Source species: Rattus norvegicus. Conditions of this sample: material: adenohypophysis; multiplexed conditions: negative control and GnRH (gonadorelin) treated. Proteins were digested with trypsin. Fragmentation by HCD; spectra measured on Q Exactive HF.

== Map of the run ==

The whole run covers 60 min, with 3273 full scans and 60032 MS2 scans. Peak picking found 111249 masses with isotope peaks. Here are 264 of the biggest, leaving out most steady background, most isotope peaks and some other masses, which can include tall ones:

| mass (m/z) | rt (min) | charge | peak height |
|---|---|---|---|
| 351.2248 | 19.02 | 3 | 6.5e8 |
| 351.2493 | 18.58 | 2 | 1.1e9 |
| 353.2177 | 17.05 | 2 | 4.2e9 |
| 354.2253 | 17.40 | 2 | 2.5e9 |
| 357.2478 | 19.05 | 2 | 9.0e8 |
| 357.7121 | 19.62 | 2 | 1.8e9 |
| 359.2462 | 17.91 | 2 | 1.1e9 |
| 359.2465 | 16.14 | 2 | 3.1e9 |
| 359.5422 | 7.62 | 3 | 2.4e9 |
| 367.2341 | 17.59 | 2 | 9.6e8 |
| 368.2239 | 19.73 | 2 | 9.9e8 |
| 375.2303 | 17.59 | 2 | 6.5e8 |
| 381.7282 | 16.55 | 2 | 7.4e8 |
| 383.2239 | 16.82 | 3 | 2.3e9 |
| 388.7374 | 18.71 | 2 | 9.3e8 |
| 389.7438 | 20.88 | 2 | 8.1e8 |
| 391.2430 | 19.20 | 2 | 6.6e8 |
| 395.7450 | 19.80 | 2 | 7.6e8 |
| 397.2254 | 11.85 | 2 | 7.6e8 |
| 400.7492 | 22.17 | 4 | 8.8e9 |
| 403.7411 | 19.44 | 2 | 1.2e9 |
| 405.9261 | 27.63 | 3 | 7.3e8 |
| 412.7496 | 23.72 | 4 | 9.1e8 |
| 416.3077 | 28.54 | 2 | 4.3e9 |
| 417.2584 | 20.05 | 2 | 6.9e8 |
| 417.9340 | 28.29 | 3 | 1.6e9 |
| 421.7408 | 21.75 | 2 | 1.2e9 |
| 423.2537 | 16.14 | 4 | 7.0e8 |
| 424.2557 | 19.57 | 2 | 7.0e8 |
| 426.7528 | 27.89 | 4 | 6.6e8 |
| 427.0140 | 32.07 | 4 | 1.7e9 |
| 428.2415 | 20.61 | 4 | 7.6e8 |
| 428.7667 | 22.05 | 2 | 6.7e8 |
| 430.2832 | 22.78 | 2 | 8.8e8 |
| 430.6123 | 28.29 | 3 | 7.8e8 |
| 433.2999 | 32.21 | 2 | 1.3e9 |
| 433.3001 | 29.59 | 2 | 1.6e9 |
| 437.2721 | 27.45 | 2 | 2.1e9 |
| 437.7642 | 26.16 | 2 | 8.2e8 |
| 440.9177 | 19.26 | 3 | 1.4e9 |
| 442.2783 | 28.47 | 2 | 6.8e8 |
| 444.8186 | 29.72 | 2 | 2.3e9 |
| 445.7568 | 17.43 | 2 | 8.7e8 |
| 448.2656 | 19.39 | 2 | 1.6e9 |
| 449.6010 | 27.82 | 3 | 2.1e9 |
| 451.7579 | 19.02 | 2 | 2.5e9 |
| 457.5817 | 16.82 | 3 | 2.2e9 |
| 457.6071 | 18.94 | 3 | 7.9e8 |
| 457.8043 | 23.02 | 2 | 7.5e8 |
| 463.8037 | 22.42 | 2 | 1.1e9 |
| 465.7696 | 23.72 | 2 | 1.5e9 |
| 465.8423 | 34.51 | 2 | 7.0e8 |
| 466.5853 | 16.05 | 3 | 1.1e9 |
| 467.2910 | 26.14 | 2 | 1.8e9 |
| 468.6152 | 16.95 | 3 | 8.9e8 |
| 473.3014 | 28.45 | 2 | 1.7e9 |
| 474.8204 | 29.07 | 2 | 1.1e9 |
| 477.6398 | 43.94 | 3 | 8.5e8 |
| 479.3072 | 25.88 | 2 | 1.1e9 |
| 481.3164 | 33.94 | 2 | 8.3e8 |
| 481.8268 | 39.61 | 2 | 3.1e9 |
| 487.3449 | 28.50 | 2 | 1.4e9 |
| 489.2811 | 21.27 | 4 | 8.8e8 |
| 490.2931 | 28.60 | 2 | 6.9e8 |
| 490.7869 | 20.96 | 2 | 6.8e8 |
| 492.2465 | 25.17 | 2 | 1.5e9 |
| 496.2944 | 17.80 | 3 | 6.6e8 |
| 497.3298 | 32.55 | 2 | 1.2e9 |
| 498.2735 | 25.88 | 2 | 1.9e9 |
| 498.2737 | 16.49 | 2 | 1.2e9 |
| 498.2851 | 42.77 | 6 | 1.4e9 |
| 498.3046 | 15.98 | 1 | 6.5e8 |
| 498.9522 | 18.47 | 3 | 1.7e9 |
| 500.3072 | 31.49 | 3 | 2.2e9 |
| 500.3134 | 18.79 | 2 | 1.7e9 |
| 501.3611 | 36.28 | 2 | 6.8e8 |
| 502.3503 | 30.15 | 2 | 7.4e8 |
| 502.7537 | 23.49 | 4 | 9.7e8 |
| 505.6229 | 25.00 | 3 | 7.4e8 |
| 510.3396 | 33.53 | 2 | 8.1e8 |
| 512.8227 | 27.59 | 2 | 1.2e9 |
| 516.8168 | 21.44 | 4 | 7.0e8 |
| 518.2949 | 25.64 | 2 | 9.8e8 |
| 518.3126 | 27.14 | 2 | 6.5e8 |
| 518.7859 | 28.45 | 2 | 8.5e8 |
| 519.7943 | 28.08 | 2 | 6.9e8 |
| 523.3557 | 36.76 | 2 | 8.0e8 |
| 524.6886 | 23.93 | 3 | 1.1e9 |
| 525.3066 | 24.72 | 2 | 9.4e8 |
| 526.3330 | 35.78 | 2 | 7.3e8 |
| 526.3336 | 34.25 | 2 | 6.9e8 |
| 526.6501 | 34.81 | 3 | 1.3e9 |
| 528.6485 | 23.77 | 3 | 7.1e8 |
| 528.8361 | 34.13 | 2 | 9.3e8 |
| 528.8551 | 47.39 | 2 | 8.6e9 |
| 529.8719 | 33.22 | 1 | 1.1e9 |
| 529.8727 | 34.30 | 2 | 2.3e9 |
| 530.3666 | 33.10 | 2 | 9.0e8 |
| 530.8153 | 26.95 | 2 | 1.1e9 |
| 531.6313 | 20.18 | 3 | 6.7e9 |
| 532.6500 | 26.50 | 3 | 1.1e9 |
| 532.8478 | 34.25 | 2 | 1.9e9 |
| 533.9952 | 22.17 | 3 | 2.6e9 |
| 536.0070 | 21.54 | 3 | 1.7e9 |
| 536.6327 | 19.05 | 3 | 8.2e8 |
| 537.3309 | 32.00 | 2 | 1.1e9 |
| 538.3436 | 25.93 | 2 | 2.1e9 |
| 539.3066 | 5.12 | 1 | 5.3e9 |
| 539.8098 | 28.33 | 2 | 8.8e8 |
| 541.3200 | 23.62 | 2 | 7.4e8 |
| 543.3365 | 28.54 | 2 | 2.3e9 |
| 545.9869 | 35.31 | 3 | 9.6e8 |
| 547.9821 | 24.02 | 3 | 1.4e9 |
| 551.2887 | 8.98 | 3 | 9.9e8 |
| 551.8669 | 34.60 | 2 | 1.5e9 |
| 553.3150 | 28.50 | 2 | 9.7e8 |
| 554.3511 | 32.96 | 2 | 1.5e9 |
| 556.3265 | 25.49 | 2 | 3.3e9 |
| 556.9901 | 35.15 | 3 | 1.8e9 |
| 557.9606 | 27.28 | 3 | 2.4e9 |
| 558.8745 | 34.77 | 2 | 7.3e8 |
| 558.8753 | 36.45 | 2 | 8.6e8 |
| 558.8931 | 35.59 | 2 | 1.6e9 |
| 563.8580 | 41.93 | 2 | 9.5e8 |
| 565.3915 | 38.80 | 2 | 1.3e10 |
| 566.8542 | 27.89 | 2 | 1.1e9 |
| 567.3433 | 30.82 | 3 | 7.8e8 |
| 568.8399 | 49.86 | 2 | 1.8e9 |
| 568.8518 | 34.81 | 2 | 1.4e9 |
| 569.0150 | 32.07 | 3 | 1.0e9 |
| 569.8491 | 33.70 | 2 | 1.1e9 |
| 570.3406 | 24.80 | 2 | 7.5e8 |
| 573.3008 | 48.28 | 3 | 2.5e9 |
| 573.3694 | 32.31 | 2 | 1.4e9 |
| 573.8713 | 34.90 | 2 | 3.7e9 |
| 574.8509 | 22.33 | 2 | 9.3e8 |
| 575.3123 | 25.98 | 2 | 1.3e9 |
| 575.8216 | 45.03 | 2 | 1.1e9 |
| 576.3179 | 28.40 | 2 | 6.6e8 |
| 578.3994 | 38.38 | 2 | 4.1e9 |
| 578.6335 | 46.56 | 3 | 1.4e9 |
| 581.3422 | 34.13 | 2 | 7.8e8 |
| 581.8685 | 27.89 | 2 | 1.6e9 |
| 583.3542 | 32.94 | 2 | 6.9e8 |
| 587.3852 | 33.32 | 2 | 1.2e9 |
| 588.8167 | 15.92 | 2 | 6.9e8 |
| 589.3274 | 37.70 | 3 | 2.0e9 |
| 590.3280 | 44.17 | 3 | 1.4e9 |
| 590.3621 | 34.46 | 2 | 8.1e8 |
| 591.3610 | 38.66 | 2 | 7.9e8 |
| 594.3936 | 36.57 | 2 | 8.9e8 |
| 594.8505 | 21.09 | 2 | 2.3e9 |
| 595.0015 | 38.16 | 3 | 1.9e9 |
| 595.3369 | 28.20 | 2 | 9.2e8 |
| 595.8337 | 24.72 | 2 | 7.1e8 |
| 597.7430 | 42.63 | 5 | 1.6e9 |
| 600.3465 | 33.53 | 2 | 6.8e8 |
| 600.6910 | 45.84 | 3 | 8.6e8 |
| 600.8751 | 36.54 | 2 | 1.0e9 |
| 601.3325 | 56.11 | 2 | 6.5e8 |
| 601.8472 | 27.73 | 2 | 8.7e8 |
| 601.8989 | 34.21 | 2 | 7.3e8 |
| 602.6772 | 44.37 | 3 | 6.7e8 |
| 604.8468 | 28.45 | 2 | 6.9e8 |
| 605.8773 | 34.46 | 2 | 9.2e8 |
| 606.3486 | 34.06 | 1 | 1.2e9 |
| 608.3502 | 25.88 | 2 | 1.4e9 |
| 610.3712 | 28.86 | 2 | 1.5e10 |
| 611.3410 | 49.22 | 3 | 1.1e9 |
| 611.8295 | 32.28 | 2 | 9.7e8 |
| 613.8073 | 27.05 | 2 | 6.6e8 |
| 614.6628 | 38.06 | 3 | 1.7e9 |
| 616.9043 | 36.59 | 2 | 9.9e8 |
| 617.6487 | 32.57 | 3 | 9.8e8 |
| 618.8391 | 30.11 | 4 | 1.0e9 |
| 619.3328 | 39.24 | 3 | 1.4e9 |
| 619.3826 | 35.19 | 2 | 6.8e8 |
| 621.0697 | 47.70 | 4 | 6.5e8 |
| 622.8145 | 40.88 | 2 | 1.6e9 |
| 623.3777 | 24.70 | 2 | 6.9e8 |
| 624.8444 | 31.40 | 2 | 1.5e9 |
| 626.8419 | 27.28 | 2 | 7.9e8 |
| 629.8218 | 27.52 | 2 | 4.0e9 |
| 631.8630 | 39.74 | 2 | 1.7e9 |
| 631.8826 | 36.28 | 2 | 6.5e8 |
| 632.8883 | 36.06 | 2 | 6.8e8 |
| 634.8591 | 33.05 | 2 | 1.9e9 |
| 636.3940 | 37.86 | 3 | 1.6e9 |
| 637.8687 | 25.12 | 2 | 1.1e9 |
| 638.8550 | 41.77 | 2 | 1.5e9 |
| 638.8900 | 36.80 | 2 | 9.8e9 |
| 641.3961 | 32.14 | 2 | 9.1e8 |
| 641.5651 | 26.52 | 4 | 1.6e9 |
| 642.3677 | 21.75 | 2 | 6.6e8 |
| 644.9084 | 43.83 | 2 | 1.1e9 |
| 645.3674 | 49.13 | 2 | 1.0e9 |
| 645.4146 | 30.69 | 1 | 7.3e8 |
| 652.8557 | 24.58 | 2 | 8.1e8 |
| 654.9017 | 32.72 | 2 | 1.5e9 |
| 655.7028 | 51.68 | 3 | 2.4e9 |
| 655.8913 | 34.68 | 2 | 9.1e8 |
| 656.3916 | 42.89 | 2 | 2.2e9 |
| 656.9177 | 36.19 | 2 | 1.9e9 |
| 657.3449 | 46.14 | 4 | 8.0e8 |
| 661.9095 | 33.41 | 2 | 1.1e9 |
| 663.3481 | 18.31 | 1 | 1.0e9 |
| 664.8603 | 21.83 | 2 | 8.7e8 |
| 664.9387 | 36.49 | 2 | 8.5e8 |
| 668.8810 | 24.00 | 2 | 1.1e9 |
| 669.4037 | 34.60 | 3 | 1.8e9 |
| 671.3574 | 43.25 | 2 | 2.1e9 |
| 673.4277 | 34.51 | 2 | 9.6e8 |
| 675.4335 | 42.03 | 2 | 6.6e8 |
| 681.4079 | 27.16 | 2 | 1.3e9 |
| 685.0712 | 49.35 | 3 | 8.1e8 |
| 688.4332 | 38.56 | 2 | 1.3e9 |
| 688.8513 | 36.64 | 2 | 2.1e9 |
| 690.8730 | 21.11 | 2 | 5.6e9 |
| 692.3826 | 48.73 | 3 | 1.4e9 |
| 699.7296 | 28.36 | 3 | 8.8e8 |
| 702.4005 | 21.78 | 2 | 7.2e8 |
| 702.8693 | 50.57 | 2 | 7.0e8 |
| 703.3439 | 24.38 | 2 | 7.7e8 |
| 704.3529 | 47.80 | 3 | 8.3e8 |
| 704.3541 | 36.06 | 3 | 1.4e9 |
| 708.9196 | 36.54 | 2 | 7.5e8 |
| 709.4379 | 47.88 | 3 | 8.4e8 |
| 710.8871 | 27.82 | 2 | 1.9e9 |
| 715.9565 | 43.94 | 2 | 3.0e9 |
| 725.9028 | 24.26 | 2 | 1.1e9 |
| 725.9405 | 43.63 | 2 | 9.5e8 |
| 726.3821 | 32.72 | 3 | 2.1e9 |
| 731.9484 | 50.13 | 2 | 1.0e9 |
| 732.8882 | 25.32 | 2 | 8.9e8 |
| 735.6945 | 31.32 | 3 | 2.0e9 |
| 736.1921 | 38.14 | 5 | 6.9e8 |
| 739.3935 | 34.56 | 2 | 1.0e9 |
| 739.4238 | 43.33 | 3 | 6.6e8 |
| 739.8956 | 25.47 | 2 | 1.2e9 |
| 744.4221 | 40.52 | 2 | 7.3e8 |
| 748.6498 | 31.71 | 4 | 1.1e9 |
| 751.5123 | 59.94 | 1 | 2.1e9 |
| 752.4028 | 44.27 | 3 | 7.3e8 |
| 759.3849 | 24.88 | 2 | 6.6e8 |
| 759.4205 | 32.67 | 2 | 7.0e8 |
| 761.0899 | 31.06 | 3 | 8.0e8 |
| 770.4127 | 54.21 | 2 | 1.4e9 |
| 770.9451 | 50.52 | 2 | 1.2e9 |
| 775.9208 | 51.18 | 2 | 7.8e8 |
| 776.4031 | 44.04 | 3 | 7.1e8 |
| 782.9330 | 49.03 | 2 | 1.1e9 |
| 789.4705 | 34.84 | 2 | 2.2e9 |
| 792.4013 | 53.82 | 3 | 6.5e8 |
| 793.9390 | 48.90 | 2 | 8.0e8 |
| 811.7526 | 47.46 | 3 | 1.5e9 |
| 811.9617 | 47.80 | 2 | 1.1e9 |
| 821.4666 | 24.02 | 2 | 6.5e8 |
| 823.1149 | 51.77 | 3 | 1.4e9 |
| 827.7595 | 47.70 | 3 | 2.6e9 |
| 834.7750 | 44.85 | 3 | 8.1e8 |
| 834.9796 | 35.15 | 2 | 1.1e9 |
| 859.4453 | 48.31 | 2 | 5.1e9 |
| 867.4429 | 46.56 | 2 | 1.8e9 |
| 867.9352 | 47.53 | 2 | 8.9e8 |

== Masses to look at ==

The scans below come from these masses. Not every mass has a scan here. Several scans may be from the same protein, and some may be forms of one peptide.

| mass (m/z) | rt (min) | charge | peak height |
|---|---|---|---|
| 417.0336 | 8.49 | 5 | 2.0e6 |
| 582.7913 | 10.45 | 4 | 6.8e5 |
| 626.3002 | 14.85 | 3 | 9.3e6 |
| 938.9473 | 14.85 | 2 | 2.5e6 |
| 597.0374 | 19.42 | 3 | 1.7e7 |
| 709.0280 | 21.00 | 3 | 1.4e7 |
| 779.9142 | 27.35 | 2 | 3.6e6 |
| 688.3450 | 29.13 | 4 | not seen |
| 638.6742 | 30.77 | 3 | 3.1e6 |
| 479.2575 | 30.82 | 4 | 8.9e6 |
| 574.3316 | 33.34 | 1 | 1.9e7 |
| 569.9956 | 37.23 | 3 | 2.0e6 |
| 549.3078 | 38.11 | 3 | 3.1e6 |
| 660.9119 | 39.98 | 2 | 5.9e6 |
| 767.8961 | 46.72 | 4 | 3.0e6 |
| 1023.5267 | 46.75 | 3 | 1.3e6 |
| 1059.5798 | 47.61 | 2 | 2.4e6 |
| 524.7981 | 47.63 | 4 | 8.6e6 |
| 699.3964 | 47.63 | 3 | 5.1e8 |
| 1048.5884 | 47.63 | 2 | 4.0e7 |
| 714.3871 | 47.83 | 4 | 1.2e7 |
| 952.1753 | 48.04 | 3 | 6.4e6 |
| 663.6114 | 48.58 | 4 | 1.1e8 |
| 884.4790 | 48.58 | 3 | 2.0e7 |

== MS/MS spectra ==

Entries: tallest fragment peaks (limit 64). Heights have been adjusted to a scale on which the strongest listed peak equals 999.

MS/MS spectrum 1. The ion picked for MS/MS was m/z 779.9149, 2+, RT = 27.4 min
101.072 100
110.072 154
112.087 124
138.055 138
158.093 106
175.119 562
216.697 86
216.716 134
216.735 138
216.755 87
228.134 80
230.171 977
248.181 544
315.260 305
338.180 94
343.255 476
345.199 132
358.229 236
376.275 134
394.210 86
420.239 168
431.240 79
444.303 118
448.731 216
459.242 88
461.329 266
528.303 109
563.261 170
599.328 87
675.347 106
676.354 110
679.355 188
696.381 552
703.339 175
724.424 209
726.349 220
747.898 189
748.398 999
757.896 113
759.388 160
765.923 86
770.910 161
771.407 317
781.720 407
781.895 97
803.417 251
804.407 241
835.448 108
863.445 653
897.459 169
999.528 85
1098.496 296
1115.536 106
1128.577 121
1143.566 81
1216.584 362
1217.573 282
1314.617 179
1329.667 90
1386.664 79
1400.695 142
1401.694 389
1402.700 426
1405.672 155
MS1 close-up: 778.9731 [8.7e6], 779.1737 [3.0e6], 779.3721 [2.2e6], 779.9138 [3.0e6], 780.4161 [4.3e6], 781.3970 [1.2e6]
Best match: [+229.1629]-ITW[+31.9898]SNPPAQGAR (prob. 0.90)
Source protein: Aspartate aminotransferase, cytoplasmic (Got1, P13221)
Explained peaks:
101.072 → imm. Q
112.087 → imm. R-NH3
158.093 → y1-NH3
175.119 → y1
230.171 → cleaved tag
315.260 → a1
343.255 → b1
394.210 → int(PPAQ)
431.240 → y4
444.303 → b2
599.328 → y6
679.355 → y7-NH3
696.381 → y7
770.910 → precursor-H2O++
771.407 → precursor-NH3++
835.448 → a5
863.445 → b5
897.459 → y9
1098.496 → y10-NH3
1115.536 → y10
1128.577 → b8
1216.584 → y11

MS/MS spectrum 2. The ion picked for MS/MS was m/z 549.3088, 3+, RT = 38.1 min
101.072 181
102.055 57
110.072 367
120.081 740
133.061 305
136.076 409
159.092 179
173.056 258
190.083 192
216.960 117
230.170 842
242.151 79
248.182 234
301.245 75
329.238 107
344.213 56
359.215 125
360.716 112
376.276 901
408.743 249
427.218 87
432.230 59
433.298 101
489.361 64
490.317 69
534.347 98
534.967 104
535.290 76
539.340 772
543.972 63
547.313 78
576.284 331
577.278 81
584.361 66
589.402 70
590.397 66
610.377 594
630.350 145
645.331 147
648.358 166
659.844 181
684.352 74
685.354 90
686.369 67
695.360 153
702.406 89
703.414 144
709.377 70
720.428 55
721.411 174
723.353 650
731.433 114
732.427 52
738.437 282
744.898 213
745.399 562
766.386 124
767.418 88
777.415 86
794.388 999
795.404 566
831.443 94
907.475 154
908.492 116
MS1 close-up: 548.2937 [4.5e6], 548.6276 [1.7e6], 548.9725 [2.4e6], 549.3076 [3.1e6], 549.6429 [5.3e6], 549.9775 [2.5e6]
Best match: [+229.1629]-SDSGFAIQAYK[+229.1629] isolated at M+1 (prob. 0.99)
Source protein: Putative monooxygenase p33MONOX (P33monox, Q5U2R6)
Explained peaks:
101.072 → imm. Q
120.081 → imm. F
136.076 → imm. Y
230.170 → cleaved tag
242.151 → int(IQ)
376.276 → y1
432.230 → b2
539.340 → y2
576.284 → b4
610.377 → y3
695.360 → a5
720.428 → y4-H2O
721.411 → y4-NH3
723.353 → b5
738.437 → y4
794.388 → b6
907.475 → b7

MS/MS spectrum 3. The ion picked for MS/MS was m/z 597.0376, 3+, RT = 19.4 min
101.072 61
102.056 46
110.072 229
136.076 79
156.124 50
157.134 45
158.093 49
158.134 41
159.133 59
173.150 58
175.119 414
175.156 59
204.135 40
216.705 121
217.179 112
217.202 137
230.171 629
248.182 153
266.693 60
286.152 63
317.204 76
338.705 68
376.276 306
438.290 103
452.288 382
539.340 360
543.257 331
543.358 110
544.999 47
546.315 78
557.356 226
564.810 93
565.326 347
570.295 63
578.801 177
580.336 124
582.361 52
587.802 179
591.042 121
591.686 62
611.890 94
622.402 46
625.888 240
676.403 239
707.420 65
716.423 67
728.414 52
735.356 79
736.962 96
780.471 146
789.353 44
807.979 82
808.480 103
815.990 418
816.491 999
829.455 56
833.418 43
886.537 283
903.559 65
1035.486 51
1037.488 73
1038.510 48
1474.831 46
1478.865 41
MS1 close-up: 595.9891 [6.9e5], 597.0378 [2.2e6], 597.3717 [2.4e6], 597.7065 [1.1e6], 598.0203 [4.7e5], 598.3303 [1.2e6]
Best match: [+229.1629]-STQK[+229.1629]PLHYK[+229.1629] (prob. 0.99)
Source protein: Peptidyl-prolyl cis-trans isomerase G (Ppig, O55035)
Explained peaks:
101.072 → imm. Q
110.072 → imm. H
136.076 → imm. Y
230.171 → cleaved tag
317.204 → b1
338.705 → y3++
376.276 → y1
452.288 → b4++
539.340 → y2
546.315 → b3
557.356 → b6++
591.042 → precursor-H2O+++
622.402 → y6++
625.888 → b7++
676.403 → y3
707.420 → b8++
736.962 → y8++
886.537 → y5
903.559 → b4

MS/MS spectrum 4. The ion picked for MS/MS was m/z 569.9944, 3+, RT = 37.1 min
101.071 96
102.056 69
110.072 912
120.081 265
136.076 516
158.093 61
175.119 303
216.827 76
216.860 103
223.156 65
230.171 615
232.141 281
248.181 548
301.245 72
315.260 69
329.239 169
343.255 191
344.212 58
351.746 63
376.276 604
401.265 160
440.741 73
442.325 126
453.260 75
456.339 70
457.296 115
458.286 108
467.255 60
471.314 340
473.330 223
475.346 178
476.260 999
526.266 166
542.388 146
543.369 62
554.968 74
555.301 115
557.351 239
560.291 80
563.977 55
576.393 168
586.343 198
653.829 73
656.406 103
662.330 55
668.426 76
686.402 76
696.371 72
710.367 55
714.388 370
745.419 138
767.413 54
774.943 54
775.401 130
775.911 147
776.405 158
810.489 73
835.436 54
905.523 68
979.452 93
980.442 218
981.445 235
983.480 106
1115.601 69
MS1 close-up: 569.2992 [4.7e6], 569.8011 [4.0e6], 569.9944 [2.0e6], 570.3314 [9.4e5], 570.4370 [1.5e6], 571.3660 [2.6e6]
Best match: [+229.1629]-NLEQPSSFTVK[+229.1629] (prob. 0.99)
Source protein: Cadherin-5 (Cdh5, F1M7E5)
Explained peaks:
101.071 → imm. Q
102.056 → imm. E
120.081 → imm. F
230.171 → cleaved tag
344.212 → b1
376.276 → y1
457.296 → b2
475.346 → y2
576.393 → y3
586.343 → b3
686.402 → a4
714.388 → b4
810.489 → y5

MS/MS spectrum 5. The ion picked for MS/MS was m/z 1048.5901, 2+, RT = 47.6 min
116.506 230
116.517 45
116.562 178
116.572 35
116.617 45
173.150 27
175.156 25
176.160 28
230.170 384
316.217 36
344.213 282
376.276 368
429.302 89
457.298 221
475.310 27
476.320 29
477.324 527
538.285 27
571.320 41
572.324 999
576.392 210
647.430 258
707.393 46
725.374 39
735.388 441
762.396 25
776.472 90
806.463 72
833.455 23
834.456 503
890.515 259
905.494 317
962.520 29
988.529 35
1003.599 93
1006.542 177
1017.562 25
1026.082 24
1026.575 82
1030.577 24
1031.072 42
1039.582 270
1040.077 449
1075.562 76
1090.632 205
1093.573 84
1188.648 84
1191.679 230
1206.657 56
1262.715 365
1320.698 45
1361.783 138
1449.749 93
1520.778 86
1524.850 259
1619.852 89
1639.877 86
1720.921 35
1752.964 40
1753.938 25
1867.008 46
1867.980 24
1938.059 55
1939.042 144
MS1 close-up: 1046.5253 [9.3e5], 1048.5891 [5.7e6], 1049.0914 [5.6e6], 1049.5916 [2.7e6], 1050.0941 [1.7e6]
Best match: [+229.1629]-NLDYVATSINEAVTK[+229.1629] (prob. 0.99)
Source protein: Aspartate aminotransferase, cytoplasmic (Got1, P13221)
Explained peaks:
230.170 → cleaved tag
316.217 → a1
344.213 → b1
376.276 → y1
429.302 → a2
457.298 → b2
477.324 → y2
572.324 → b3
576.392 → y3
647.430 → y4
707.393 → a4
735.388 → b4
776.472 → y5
806.463 → a5
834.456 → b5
890.515 → y6
905.494 → b6
988.529 → b7-H2O
1003.599 → y7
1006.542 → b7
1039.582 → precursor-H2O++
1040.077 → precursor-NH3++
1075.562 → b8-H2O
1090.632 → y8
1093.573 → b8
1188.648 → b9-H2O
1191.679 → y9
1206.657 → b9
1262.715 → y10
1320.698 → b10
1361.783 → y11
1449.749 → b11
1520.778 → b12
1524.850 → y12
1619.852 → b13
1639.877 → y13
1752.964 → y14

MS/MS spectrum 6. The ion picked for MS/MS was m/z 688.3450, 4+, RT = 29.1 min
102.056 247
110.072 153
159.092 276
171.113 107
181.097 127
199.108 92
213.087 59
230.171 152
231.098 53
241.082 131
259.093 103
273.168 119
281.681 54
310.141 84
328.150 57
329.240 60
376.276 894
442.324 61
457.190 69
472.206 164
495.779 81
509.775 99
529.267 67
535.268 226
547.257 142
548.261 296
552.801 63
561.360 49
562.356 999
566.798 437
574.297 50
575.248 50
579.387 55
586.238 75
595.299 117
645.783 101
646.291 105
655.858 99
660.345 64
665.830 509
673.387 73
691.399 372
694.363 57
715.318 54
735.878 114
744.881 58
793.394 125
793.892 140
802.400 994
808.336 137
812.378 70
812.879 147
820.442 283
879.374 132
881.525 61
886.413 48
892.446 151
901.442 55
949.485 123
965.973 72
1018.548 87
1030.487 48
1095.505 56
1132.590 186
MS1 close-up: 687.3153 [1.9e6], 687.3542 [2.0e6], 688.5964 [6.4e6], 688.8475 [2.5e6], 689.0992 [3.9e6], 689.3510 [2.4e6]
Best match: [+229.1629]-VLHAC[+57.0215]AHNPTGTDPTEEEWK[+229.1629] (prob. 0.99)
Source protein: Aspartate aminotransferase, cytoplasmic (Got1, P13221)
Explained peaks:
102.056 → imm. E
110.072 → imm. H
159.092 → imm. W
171.113 → int(PT-CO)
181.097 → int(PT-H2O)
199.108 → int(PT)
213.087 → int(DP)
230.171 → cleaved tag
231.098 → int(TE)
241.082 → int(EE-H2O)
259.093 → int(EE)
273.168 → y2-NH3++
281.681 → y2++
310.141 → int(PTE-H2O)
328.150 → int(PTE)
329.240 → b1
376.276 → y1
442.324 → b2
472.206 → int(PTGTD)
509.775 → b7++
535.268 → b13+++
562.356 → y2
566.798 → b8++
574.297 → y7++
579.387 → b3
586.238 → int(PTEEE)
673.387 → y3-H2O
691.399 → y3
694.363 → b11++
735.878 → b12-H2O++
744.881 → b12++
793.394 → b13-H2O++
793.892 → b13-NH3++
802.400 → b13++
820.442 → y4
892.446 → b15-H2O++
901.442 → b15++
949.485 → y5
965.973 → b16++
1018.548 → b7
1030.487 → b17++
1132.590 → b8

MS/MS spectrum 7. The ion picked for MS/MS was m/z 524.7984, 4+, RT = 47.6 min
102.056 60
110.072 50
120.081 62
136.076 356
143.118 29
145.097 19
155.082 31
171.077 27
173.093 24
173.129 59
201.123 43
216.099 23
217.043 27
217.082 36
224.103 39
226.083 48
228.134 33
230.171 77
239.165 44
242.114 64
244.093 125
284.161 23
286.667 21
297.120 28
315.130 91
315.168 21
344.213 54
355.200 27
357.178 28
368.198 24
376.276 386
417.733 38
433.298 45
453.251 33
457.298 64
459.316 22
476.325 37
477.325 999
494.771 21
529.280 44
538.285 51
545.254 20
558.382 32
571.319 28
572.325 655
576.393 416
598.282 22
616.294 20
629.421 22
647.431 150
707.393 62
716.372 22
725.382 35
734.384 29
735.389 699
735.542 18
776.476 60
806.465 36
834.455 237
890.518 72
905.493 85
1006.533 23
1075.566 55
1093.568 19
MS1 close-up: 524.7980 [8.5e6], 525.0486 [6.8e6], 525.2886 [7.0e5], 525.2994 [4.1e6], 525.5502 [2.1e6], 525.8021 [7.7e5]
The same neutral mass as scan 5, at another charge and at about the same time. Shared peaks include scan 5's b7, b8, y1, y2, y3, y4, y5 and y6.
Best match: [+229.1629]-NLDYVATSINEAVTK[+229.1629] (prob. 0.99)
Source protein: Aspartate aminotransferase, cytoplasmic (Got1, P13221)
Explained peaks:
102.056 → imm. E
136.076 → imm. Y
145.097 → int(AT-CO)
155.082 → int(AT-H2O)
173.093 → int(AT)
173.129 → int(SI-CO)
201.123 → int(SI)
216.099 → int(NE-CO)
226.083 → int(NE-H2O)
228.134 → int(IN)
230.171 → cleaved tag
239.165 → y2++
244.093 → int(NE)
297.120 → int(NEA-H2O)
315.130 → int(NEA)
315.168 → int(SIN)
344.213 → b1
357.178 → int(INE)
376.276 → y1
457.298 → b2
459.316 → y2-H2O
477.325 → y2
558.382 → y3-H2O
572.325 → b3
576.393 → y3
629.421 → y4-H2O
647.431 → y4
707.393 → a4
735.389 → b4
776.476 → y5
806.465 → a5
834.455 → b5
890.518 → y6
905.493 → b6
1006.533 → b7
1075.566 → b8-H2O
1093.568 → b8

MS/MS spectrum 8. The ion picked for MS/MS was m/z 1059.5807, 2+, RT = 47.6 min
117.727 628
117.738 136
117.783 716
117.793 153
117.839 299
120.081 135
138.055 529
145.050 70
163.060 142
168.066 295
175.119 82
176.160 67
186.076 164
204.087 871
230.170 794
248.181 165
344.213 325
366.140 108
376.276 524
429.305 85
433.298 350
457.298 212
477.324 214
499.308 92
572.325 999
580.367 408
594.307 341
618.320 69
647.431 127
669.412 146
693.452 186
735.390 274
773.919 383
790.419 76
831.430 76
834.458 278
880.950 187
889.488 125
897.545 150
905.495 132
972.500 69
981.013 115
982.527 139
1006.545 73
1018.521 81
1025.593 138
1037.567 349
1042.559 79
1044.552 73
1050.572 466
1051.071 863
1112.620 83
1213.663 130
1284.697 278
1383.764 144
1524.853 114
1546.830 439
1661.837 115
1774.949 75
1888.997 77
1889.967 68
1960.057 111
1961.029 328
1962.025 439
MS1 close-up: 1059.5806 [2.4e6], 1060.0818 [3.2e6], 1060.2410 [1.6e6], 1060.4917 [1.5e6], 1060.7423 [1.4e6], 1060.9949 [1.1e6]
Relative to scan 5, this peptide measures about 21.98 Da heavier. The peaks in common include that scan's b3, b4, b5, b6, b7, y1, y2 and y4. Moved by the same mass: that scan's y7 to 1025.593, y8 to 1112.620, y9 to 1213.663, y10 to 1284.697, y11 to 1383.764.
Best match: [+229.1629]-NLDYVATSINEAVTK[+229.1629] and a sodium ion in place of a proton (+21.982 Da), position not fixed by the fragments (prob. 0.90)
Source protein: Aspartate aminotransferase, cytoplasmic (Got1, P13221)
Explained peaks:
230.170 → cleaved tag
344.213 → b1
376.276 → y1
429.305 → a2
457.298 → b2
477.324 → y2
572.325 → b3
647.431 → y4
735.390 → b4
773.919 → y12++
831.430 → y13++
834.458 → b5
905.495 → b6
1006.545 → b7
1025.593 → y7
1050.572 → precursor-H2O++
1051.071 → precursor-NH3++
1112.620 → y8
1213.663 → y9
1284.697 → y10
1383.764 → y11
1546.830 → y12
1774.949 → y14

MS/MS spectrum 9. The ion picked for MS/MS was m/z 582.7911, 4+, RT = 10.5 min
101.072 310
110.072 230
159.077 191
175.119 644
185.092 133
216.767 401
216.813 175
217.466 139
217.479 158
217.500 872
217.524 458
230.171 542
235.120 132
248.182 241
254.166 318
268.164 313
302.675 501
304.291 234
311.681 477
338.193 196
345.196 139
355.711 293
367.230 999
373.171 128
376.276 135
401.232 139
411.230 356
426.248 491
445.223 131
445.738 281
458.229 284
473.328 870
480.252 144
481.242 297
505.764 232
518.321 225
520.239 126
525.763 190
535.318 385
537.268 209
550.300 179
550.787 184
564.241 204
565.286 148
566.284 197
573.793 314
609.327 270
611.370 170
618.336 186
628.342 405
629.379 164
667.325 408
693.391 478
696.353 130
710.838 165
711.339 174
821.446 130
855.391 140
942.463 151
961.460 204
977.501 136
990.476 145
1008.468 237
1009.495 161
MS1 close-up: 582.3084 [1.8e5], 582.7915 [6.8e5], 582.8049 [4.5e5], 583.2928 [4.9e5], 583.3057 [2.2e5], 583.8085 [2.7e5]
Best match: [+229.1629]-HPASAQSSPSSTPHSS[+79.9663]PK[+229.1629] (prob. 0.75); or [+229.1629]-HPASAQSSPSSTPHS[+79.9663]SPK[+229.1629] (prob. 0.20)
Source protein: Putative monooxygenase p33MONOX (P33monox, Q5U2R6)
Explained peaks under the best match:
101.072 → imm. Q
110.072 → imm. H
159.077 → int(AS)
185.092 → int(SP)
230.171 → cleaved tag
235.120 → int(PH)
268.164 → b3++
302.675 → b4-H2O++
311.681 → b4++
338.193 → b5-H2O++
367.230 → b1
373.171 → int(PSST)
376.276 → y1
411.230 → b6++
445.223 → y10+++
445.738 → b7-H2O++
473.328 → y2
481.242 → y6++
535.318 → b3
566.284 → y8-H2O++
618.336 → y10-H3PO4++
629.379 → y4-H3PO4
667.325 → y10++
693.391 → b5
710.838 → y11++
711.339 → y11++ M+1
821.446 → b6
961.460 → y6
977.501 → b8-H2O

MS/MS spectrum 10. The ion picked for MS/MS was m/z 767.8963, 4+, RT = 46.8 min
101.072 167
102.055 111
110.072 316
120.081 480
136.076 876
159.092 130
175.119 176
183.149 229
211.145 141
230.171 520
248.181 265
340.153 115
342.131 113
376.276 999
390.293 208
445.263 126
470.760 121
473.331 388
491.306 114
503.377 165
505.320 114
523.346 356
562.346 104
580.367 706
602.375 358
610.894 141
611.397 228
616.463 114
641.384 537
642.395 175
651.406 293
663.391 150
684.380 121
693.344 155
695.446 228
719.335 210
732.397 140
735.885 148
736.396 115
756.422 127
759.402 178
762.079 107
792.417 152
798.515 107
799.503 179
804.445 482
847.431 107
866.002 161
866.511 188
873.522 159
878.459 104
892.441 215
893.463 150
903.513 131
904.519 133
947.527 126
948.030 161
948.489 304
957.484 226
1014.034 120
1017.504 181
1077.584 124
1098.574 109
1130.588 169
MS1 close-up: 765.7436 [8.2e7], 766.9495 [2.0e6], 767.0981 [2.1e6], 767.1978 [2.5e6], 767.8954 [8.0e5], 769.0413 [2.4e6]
Best match: [+229.1629]-NTPVYVSSPTWENHN[+0.9840]GVFSAAGFK[+229.1629] (prob. 0.70); or [+229.1629]-NTPVYVSSPTWEN[+0.9840]HNGVFSAAGFK[+229.1629] (prob. 0.15); or something else (prob. 0.15)
Source protein: Aspartate aminotransferase, cytoplasmic (Got1, P13221)
Explained peaks under the best match:
102.055 → imm. E
110.072 → imm. H
120.081 → imm. F
136.076 → imm. Y
159.092 → imm. W
230.171 → cleaved tag
376.276 → y1
445.263 → b2
523.346 → y2
580.367 → y3
641.384 → b4
651.406 → y4
804.445 → b5
903.513 → b6
904.519 → b6 M+1
1077.584 → b8

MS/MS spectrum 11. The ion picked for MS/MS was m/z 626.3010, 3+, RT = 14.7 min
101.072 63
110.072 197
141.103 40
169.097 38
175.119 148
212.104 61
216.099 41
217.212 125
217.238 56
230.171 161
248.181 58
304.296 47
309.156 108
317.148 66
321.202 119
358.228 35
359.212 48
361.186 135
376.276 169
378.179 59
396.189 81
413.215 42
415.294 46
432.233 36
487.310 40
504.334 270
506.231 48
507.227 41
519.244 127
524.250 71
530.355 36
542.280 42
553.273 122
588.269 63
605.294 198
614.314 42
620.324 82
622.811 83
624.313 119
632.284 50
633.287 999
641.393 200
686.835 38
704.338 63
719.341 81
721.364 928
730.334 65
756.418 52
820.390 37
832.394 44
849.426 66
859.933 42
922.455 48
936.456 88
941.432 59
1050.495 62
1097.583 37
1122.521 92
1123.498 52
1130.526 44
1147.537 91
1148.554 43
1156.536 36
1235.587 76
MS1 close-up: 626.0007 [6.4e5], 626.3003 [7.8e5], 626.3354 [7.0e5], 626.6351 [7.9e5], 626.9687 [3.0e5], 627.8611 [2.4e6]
Best match: [+229.1629]-EC[+57.0215]NPPNSQPASYQR (prob. 0.99)
Source protein: Peptidyl-prolyl cis-trans isomerase G (Ppig, O55035)
Explained peaks:
101.072 → imm. Q
141.103 → int(PA-CO)
169.097 → int(PA)
175.119 → y1
212.104 → int(NP)
216.099 → int(SQ)
230.171 → cleaved tag
309.156 → int(NPP)
359.212 → b1
361.186 → y6++
396.189 → int(PPNS)
519.244 → b2
524.250 → int(PPNSQ)
553.273 → y4
605.294 → a3
622.811 → y11++
624.313 → y5
633.287 → b3
704.338 → y6-NH3
721.364 → y6
730.334 → b4
832.394 → y7-NH3
849.426 → y7
936.456 → y8
941.432 → b6
1050.495 → y9
1130.526 → y10-NH3
1147.537 → y10
1156.536 → b8
1235.587 → b9-H2O
Apparently also in the isolation window: [+229.1629]-SDGTETSTNLHQK[+229.1629] (3+, m/z 626.00): y1 376.276, b2 432.233, y2 504.334, y3 641.393, b5 719.341, b6 820.390, b9 1122.521

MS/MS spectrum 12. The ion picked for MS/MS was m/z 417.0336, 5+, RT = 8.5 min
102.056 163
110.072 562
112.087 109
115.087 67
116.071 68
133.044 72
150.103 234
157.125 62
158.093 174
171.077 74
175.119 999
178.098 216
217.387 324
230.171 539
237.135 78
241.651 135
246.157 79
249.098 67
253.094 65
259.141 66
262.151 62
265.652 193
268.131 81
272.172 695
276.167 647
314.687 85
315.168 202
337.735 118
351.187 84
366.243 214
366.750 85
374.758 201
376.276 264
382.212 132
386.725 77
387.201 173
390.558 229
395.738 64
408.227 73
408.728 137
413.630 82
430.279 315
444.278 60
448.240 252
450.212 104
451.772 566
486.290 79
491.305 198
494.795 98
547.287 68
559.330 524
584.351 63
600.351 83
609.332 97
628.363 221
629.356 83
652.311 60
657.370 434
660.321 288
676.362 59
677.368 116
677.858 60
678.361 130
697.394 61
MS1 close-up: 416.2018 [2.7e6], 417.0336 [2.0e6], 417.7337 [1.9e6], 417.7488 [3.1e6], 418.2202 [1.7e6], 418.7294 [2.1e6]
Best match: [+229.1629]-SK[+229.1629]GQENDHVHDK[+229.1629] (prob. 0.99)
Source protein: Peptidyl-prolyl cis-trans isomerase G (Ppig, O55035)
Explained peaks:
102.056 → imm. E
110.072 → imm. H
230.171 → cleaved tag
246.157 → y2++
314.687 → y3++
337.735 → b2++
366.243 → b3++
376.276 → y1
413.630 → precursor-NH3^5
430.279 → b4++
486.290 → b5-NH3++
491.305 → y2
494.795 → b5++
547.287 → y7++
609.332 → b7++
628.363 → y3
677.858 → b8++

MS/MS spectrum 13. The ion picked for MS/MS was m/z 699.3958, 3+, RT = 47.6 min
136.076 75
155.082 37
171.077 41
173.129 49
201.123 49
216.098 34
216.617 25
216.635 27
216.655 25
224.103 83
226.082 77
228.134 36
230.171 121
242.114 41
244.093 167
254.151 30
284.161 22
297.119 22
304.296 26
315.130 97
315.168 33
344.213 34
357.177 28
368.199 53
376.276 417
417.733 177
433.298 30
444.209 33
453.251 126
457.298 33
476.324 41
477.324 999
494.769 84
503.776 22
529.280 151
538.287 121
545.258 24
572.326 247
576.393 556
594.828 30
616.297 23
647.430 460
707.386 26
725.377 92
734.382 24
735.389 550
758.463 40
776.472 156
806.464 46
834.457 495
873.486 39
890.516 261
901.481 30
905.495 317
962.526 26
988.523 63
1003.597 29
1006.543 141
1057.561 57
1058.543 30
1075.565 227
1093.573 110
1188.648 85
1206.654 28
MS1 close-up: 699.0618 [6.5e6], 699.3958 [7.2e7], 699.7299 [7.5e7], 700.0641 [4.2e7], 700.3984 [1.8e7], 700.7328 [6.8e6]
The same neutral mass as scan 5, at another charge and at about the same time. The peaks in common include that scan's b9, y1, y2, y3, y4, y5, y6 and y7.
Best match: [+229.1629]-NLDYVATSINEAVTK[+229.1629] (prob. 0.99)
Source protein: Aspartate aminotransferase, cytoplasmic (Got1, P13221)
Explained peaks:
136.076 → imm. Y
173.129 → int(SI-CO)
201.123 → int(SI)
216.098 → int(NE-CO)
226.082 → int(NE-H2O)
228.134 → int(IN)
230.171 → cleaved tag
244.093 → int(NE)
297.119 → int(NEA-H2O)
315.130 → int(NEA)
315.168 → int(SIN)
344.213 → b1
357.177 → int(INE)
376.276 → y1
444.209 → int(SINE)
457.298 → b2
477.324 → y2
572.326 → b3
576.393 → y3
647.430 → y4
735.389 → b4
758.463 → y5-H2O
776.472 → y5
806.464 → a5
834.457 → b5
873.486 → y6-NH3
890.516 → y6
905.495 → b6
988.523 → b7-H2O
1003.597 → y7
1006.543 → b7
1075.565 → b8-H2O
1093.573 → b8
1188.648 → b9-H2O
1206.654 → b9

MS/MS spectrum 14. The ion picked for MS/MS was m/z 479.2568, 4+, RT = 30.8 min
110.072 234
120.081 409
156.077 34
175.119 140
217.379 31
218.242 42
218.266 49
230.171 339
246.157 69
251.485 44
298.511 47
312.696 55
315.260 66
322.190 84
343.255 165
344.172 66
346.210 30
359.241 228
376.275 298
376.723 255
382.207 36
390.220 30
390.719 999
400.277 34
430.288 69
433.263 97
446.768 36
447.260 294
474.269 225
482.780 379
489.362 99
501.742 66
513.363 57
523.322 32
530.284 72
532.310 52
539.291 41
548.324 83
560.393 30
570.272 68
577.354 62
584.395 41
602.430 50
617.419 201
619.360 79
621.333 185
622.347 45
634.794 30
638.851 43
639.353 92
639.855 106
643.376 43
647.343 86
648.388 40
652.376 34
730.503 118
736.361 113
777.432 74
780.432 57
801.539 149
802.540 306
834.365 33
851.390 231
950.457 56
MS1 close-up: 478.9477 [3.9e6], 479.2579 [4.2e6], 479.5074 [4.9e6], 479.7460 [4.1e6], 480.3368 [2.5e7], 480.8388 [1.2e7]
Best match: [+229.1629]-LSEENFQGQEFK[+229.1629] (prob. 0.85); or something else (prob. 0.15)
Source protein: Methionine synthase (Mtr, Q9Z2Q4)
Explained peaks:
120.081 → imm. F
230.171 → cleaved tag
315.260 → a1
343.255 → b1
359.241 → y1-NH3
376.275 → y1
382.207 → y4-NH3++
390.719 → y4++
430.288 → b2
474.269 → y6-H2O++
652.376 → y3
780.432 → y4

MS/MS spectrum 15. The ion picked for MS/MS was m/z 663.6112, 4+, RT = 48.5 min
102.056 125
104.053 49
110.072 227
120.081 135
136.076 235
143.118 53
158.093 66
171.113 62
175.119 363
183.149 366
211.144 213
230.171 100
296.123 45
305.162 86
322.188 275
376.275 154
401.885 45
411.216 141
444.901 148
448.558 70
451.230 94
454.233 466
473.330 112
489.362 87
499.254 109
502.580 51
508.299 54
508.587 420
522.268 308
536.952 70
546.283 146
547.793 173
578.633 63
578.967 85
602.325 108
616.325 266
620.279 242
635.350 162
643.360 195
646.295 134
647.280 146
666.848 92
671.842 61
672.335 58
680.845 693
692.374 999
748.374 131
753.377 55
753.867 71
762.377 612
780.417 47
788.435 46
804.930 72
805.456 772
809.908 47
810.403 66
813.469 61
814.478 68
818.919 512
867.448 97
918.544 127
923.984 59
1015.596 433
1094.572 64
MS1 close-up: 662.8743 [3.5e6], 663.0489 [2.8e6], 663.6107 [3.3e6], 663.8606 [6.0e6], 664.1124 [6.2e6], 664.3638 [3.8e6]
Best match: [+229.1629]-IANDHSLNHEYLPILGLAEFR (prob. 0.99)
Source protein: Aspartate aminotransferase, cytoplasmic (Got1, P13221)
Explained peaks:
102.056 → imm. E
110.072 → imm. H
120.081 → imm. F
136.076 → imm. Y
143.118 → int(LG-CO)
158.093 → y1-NH3
171.113 → int(LG)
175.119 → y1
183.149 → int(LP-CO)
211.144 → int(LP)
230.171 → cleaved tag
305.162 → y2-NH3
322.188 → y2
411.216 → b9+++
451.230 → y3
454.233 → b10+++
508.299 → y9++
508.587 → b11+++
522.268 → y4
546.283 → b12+++
547.793 → b8++
578.633 → b13+++
578.967 → b13+++ M+1
616.325 → b9++
635.350 → y5
643.360 → b4
671.842 → b10-H2O++
672.335 → b10-NH3++
680.845 → b10++
692.374 → y6
753.377 → b11-H2O++
753.867 → b11-NH3++
762.377 → b11++
780.417 → b5
788.435 → y7-NH3
805.456 → y7
809.908 → b12-H2O++
810.403 → b12-NH3++
818.919 → b12++
867.448 → b6
918.544 → y8
923.984 → b14++
1015.596 → y9
1094.572 → b8

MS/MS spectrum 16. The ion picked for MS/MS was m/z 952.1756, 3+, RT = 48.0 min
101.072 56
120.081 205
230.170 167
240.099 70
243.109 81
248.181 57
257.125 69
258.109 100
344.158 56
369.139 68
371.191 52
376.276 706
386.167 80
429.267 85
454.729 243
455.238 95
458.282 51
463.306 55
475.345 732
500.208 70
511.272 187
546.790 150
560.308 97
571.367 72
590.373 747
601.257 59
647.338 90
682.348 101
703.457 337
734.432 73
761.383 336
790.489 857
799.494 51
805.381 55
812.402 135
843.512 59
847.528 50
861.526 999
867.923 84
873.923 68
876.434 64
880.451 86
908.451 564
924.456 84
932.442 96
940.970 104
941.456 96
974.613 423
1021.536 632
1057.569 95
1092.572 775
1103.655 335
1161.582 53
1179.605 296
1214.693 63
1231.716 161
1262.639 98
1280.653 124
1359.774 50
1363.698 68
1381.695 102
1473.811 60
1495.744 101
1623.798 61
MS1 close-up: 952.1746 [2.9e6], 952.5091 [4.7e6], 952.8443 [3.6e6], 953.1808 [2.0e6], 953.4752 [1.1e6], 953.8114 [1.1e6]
Best match: [+229.1629]-AQMSNFLASTTNQQEIASLDVK[+229.1629] (prob. 0.99)
Source protein: SWI/SNF-related matrix-associated actin-dependent regulator of chromatin subfamily D member 2 (Smarcd2, O54772)
Explained peaks:
101.072 → imm. Q
120.081 → imm. F
230.170 → cleaved tag
240.099 → int(QE-H2O)
243.109 → int(NQ)
257.125 → int(QQ)
258.109 → int(QE)
344.158 → int(TNQ)
371.191 → int(QEI)
376.276 → y1
386.167 → int(QQE)
429.267 → b2
475.345 → y2
500.208 → int(NQQE)
560.308 → b3
590.373 → y3
647.338 → b4
703.457 → y4
761.383 → b5
790.489 → y5
843.512 → y6-H2O
861.526 → y6
880.451 → a6
908.451 → b6
974.613 → y7
1021.536 → b7
1092.572 → b8
1103.655 → y8
1179.605 → b9
1214.693 → y9-NH3
1231.716 → y9
1262.639 → b10-H2O
1280.653 → b10
1359.774 → y10
1363.698 → b11-H2O
1381.695 → b11
1473.811 → y11
1495.744 → b12
1623.798 → b13

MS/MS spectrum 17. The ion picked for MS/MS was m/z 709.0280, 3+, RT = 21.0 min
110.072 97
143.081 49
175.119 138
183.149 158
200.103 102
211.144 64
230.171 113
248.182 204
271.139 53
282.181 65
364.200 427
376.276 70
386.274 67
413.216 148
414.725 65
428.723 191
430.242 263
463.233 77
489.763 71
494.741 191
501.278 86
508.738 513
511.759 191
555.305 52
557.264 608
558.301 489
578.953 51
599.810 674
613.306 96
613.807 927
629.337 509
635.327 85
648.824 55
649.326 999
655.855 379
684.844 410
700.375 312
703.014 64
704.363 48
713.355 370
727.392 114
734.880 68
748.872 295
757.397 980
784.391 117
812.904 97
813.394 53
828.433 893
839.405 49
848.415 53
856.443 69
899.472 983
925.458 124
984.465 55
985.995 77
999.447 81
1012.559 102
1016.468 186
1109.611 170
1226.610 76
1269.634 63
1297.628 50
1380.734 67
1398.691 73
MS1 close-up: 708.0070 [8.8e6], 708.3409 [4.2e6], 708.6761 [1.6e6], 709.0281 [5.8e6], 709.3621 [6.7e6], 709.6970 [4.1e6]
Best match: [+229.1629]-RPEDEC[+57.0215]PIAAGAAGAPASR (prob. 0.99)
Source protein: PRKC apoptosis WT1 regulator protein (Pawr, Q62627)
Explained peaks:
143.081 → int(AA)
175.119 → y1
183.149 → int(PI-CO)
200.103 → int(AAG)
211.144 → int(PI)
230.171 → cleaved tag
271.139 → y6-NH3++
282.181 → int(PIA)
364.200 → b4++
386.274 → b1
413.216 → y4-NH3
414.725 → y10++
428.723 → b5++
430.242 → y4
501.278 → y5
508.738 → b6++
555.305 → y13++
557.264 → b7++
558.301 → y6
613.807 → b8++
629.337 → y7
635.327 → y14++
649.326 → b9++
684.844 → b10++
700.375 → y8
713.355 → b11++
727.392 → b4
748.872 → b12++
757.397 → y9
784.391 → b13++
812.904 → b14++
828.433 → y10
839.405 → b5-NH3
848.415 → b15++
856.443 → b5
899.472 → y11
999.447 → b6-NH3
1012.559 → y12
1016.468 → b6
1109.611 → y13
1226.610 → b8
1269.634 → y14
1398.691 → y15

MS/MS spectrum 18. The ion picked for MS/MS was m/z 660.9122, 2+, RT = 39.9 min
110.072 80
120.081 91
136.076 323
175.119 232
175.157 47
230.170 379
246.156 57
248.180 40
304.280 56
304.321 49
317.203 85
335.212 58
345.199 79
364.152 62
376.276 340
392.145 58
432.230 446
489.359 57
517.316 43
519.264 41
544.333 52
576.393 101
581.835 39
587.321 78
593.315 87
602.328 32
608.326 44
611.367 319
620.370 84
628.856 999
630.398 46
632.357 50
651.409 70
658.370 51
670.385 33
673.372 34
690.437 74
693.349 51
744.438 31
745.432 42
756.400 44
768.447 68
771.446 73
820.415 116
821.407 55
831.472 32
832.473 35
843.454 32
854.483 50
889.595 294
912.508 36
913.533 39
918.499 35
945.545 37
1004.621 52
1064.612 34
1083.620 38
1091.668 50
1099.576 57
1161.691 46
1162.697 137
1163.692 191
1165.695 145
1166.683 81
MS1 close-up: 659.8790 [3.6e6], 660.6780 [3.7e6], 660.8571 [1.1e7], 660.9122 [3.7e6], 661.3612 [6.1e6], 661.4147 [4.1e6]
Best match: [+229.1629]-DSSLSLLK[+229.1629] (prob. 0.40); or [+229.1629]-DSSLLSLK[+229.1629] (prob. 0.10); or [+229.1629]-VSESLSLK[+229.1629] (prob. 0.05); or something else (prob. 0.45)
Source protein: Killer cell lectin-like receptor subfamily A, member 12-like (Ly49si2, A0A0G2K9Z9), if the peptide is right
Explained peaks under the best match:
230.170 → cleaved tag
317.203 → a1
345.199 → b1
376.276 → y1
432.230 → b2
489.359 → y2
519.264 → b3
632.357 → b4
832.473 → b6
889.595 → y6
945.545 → b7

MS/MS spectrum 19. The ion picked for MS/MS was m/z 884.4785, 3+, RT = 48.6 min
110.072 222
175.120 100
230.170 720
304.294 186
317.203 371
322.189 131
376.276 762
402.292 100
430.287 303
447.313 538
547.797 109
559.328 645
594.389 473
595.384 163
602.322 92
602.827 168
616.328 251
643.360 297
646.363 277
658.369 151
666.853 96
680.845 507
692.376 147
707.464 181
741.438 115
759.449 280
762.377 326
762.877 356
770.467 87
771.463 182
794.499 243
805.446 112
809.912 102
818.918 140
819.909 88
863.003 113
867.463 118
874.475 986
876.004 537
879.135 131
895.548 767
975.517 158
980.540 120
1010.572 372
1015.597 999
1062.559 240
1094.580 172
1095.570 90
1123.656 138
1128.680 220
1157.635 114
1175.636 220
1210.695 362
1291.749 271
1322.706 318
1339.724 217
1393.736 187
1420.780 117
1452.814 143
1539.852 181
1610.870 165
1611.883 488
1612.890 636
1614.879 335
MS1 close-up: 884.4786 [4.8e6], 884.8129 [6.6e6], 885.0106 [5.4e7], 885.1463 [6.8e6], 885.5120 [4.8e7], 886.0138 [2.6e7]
The same neutral mass as scan 15, at another charge and at about the same time. Shared peaks include scan 15's b10++, b11++, b12++, y1, y2, y6, y7 and y9.
Best match: [+229.1629]-IANDHSLNHEYLPILGLAEFR (prob. 0.99)
Source protein: Aspartate aminotransferase, cytoplasmic (Got1, P13221)
Explained peaks:
110.072 → imm. H
175.120 → y1
230.170 → cleaved tag
322.189 → y2
547.797 → b8++
616.328 → b9++
643.360 → b4
680.845 → b10++
692.376 → y6
762.377 → b11++
762.877 → b11++ M+1
805.446 → y7
809.912 → b12-H2O++
818.918 → b12++
867.463 → b6
980.540 → b7
1015.597 → y9
1062.559 → y18++
1094.580 → b8
1128.680 → y10
1291.749 → y11
1420.780 → y12
1539.852 → y13-H2O

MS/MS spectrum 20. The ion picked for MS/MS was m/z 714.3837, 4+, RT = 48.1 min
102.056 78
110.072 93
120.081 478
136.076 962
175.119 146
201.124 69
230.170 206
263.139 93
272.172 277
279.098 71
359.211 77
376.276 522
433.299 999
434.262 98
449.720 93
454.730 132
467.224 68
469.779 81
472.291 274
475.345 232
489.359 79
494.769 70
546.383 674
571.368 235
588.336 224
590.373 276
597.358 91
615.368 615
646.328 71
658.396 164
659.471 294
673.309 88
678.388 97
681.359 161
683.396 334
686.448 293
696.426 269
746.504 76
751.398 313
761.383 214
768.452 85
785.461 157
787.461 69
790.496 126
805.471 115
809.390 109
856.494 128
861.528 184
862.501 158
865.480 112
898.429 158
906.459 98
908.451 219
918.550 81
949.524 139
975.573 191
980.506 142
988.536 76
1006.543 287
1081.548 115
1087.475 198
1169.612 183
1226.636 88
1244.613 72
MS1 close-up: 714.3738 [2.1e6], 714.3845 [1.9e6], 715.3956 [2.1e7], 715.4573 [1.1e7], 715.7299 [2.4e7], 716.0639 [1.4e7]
Same neutral mass as scan 16, at another charge and at about the same time. Shared peaks include that scan's b5, b6, y1, y2, y3, y5 and y6.
Best match: [+229.1629]-AQMSNFLASTTNQQEIASLDVK[+229.1629] (prob. 0.90)
Source protein: SWI/SNF-related matrix-associated actin-dependent regulator of chromatin subfamily D member 2 (Smarcd2, O54772)
Explained peaks:
102.056 → imm. E
120.081 → imm. F
230.170 → cleaved tag
376.276 → y1
475.345 → y2
590.373 → y3
761.383 → b5
790.496 → y5
861.528 → y6
908.451 → b6
Apparently also in the isolation window: [+229.1629]-GFPGYM[+15.9949]YTDLATIYER (3+, m/z 714.69): y1 175.119, b2 434.262, y3 467.224, b4 588.336, y5 681.359, b5 751.398, y7 865.480, b6 898.429, y8 980.506, y9 1081.548, y10 1244.613

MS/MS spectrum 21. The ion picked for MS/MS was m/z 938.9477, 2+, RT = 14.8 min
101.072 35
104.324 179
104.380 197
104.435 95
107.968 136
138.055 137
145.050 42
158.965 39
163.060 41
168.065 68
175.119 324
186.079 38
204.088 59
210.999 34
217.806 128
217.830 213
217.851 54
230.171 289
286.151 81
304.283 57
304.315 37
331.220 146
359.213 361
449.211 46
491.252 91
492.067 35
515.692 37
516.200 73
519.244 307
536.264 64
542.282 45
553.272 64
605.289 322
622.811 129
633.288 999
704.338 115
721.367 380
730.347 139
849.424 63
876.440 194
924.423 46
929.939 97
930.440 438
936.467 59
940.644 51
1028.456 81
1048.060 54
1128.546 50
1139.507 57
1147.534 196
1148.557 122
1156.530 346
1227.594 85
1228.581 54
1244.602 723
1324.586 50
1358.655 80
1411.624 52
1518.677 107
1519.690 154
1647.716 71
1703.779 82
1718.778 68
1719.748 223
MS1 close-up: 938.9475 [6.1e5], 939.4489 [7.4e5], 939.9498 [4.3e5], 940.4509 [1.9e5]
The same neutral mass as scan 11, at another charge and at about the same time. Recurring here: that scan's b8, y1, y4, y6, y7, y8, y10 and y11++.
Best match: [+229.1629]-EC[+57.0215]NPPNSQPASYQR (prob. 0.99)
Source protein: Peptidyl-prolyl cis-trans isomerase G (Ppig, O55035)
Explained peaks:
101.072 → imm. Q
175.119 → y1
230.171 → cleaved tag
286.151 → y2-NH3
331.220 → a1
359.213 → b1
449.211 → y3-NH3
491.252 → a2
519.244 → b2
553.272 → y4
605.289 → a3
622.811 → y11++
633.288 → b3
704.338 → y6-NH3
721.367 → y6
730.347 → b4
849.424 → y7
924.423 → b6-NH3
929.939 → precursor-H2O++
930.440 → precursor-NH3++
936.467 → y8
1028.456 → b7
1139.507 → b8-NH3
1147.534 → y10
1156.530 → b8
1227.594 → y11-NH3
1244.602 → y11
1358.655 → y12
1411.624 → b11
1518.677 → y13
1519.690 → y13 M+1

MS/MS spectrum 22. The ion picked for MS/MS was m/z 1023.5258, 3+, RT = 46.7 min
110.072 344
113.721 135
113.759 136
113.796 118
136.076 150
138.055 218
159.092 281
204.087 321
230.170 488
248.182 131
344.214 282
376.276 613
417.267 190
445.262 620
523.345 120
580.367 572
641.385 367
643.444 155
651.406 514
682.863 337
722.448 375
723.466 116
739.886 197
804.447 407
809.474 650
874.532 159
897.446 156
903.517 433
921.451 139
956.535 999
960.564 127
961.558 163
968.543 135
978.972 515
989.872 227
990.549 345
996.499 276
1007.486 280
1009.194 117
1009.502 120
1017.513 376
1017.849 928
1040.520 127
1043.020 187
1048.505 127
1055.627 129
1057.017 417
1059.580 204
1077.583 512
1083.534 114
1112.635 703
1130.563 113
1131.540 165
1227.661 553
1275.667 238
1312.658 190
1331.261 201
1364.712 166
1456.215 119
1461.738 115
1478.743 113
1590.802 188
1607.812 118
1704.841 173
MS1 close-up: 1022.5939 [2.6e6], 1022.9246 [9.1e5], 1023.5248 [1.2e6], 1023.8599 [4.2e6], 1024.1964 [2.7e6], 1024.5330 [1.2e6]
Best match: [+229.1629]-NTPVYVSSPTWENHN[+0.9840]GVFSAAGFK[+229.1629] (prob. 0.99)
Source protein: Aspartate aminotransferase, cytoplasmic (Got1, P13221)
Explained peaks:
110.072 → imm. H
136.076 → imm. Y
159.092 → imm. W
230.170 → cleaved tag
344.214 → b1
376.276 → y1
417.267 → a2
445.262 → b2
523.345 → y2
580.367 → y3
641.385 → b4
651.406 → y4
682.863 → y11++
722.448 → y5
739.886 → y12++
804.447 → b5
809.474 → y6
897.446 → y14++
903.517 → b6
921.451 → b14++
956.535 → y7
978.972 → b15++
990.549 → b7
996.499 → y16++
1007.486 → b16++
1017.513 → precursor-H2O+++
1017.849 → precursor-NH3+++
1048.505 → b17-NH3++
1057.017 → b17++
1059.580 → b8-H2O
1077.583 → b8
1083.534 → y18++
1112.635 → y9
1130.563 → b18++
1227.661 → y10
1312.658 → y22++
1364.712 → y11
1590.802 → b12
1607.812 → y13
1704.841 → b13

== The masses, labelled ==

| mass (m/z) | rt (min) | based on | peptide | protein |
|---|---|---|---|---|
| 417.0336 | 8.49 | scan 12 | [+229.1629]-SK[+229.1629]GQENDHVHDK[+229.1629] | Ppig |
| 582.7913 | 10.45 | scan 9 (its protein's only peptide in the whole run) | [+229.1629]-HPASAQSSPSSTPHSS[+79.9663]PK[+229.1629] (site uncertain) | P33monox (rests on one peptide) |
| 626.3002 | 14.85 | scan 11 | [+229.1629]-EC[+57.0215]NPPNSQPASYQR | Ppig |
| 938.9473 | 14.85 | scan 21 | [+229.1629]-EC[+57.0215]NPPNSQPASYQR | Ppig |
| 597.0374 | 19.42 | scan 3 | [+229.1629]-STQK[+229.1629]PLHYK[+229.1629] | Ppig |
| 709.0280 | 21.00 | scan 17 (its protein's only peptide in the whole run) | [+229.1629]-RPEDEC[+57.0215]PIAAGAAGAPASR | Pawr (rests on one peptide) |
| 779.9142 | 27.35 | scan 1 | [+229.1629]-ITW[+31.9898]SNPPAQGAR | Got1 |
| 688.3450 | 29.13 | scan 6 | [+229.1629]-VLHAC[+57.0215]AHNPTGTDPTEEEWK[+229.1629] | Got1 |
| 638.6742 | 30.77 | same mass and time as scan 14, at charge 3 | [+229.1629]-LSEENFQGQEFK[+229.1629] | Mtr |
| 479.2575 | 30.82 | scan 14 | [+229.1629]-LSEENFQGQEFK[+229.1629] | Mtr |
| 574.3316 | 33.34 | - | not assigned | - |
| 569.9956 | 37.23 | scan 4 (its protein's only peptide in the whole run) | [+229.1629]-NLEQPSSFTVK[+229.1629] | Cdh5 (rests on one peptide) |
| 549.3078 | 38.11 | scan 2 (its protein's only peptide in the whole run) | [+229.1629]-SDSGFAIQAYK[+229.1629] isolated at M+1 | P33monox (rests on one peptide) |
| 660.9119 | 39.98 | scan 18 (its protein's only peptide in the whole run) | [+229.1629]-DSSLSLLK[+229.1629] (only a guess) | Ly49si2, if the peptide is right (rests on one peptide) |
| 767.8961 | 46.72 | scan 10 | [+229.1629]-NTPVYVSSPTWENHN[+0.9840]GVFSAAGFK[+229.1629] (uncertain) | Got1 |
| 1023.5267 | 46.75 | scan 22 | [+229.1629]-NTPVYVSSPTWENHN[+0.9840]GVFSAAGFK[+229.1629] | Got1 |
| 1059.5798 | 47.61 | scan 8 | [+229.1629]-NLDYVATSINEAVTK[+229.1629] + a sodium ion in place of a proton (+21.982 Da) (site open) | Got1 |
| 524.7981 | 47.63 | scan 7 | [+229.1629]-NLDYVATSINEAVTK[+229.1629] | Got1 |
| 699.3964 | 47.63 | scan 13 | [+229.1629]-NLDYVATSINEAVTK[+229.1629] | Got1 |
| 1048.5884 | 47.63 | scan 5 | [+229.1629]-NLDYVATSINEAVTK[+229.1629] | Got1 |
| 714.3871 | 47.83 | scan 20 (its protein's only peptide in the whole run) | [+229.1629]-AQMSNFLASTTNQQEIASLDVK[+229.1629] | Smarcd2 (rests on one peptide) |
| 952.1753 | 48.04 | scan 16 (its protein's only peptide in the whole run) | [+229.1629]-AQMSNFLASTTNQQEIASLDVK[+229.1629] | Smarcd2 (rests on one peptide) |
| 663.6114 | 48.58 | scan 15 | [+229.1629]-IANDHSLNHEYLPILGLAEFR | Got1 |
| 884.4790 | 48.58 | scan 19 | [+229.1629]-IANDHSLNHEYLPILGLAEFR | Got1 |

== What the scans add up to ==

- Scans 1, 5, 6, 7, 8, 10, 13, 15, 19 and 22: 5 peptides of Aspartate aminotransferase, cytoplasmic (Got1, P13221). These scans cover residues 61-81, 131-154, 188-207, 294-305 and 397-411 of its 413 residues.
- Scans 2 and 9: 2 peptides of Putative monooxygenase p33MONOX (P33monox, Q5U2R6). These scans cover residues 169-186 and 234-244 of its 304 residues.
- Scans 3, 11, 12 and 21: 3 peptides of Peptidyl-prolyl cis-trans isomerase G (Ppig, O55035). These scans cover residues 53-61, 307-320 and 723-734 of its 752 residues.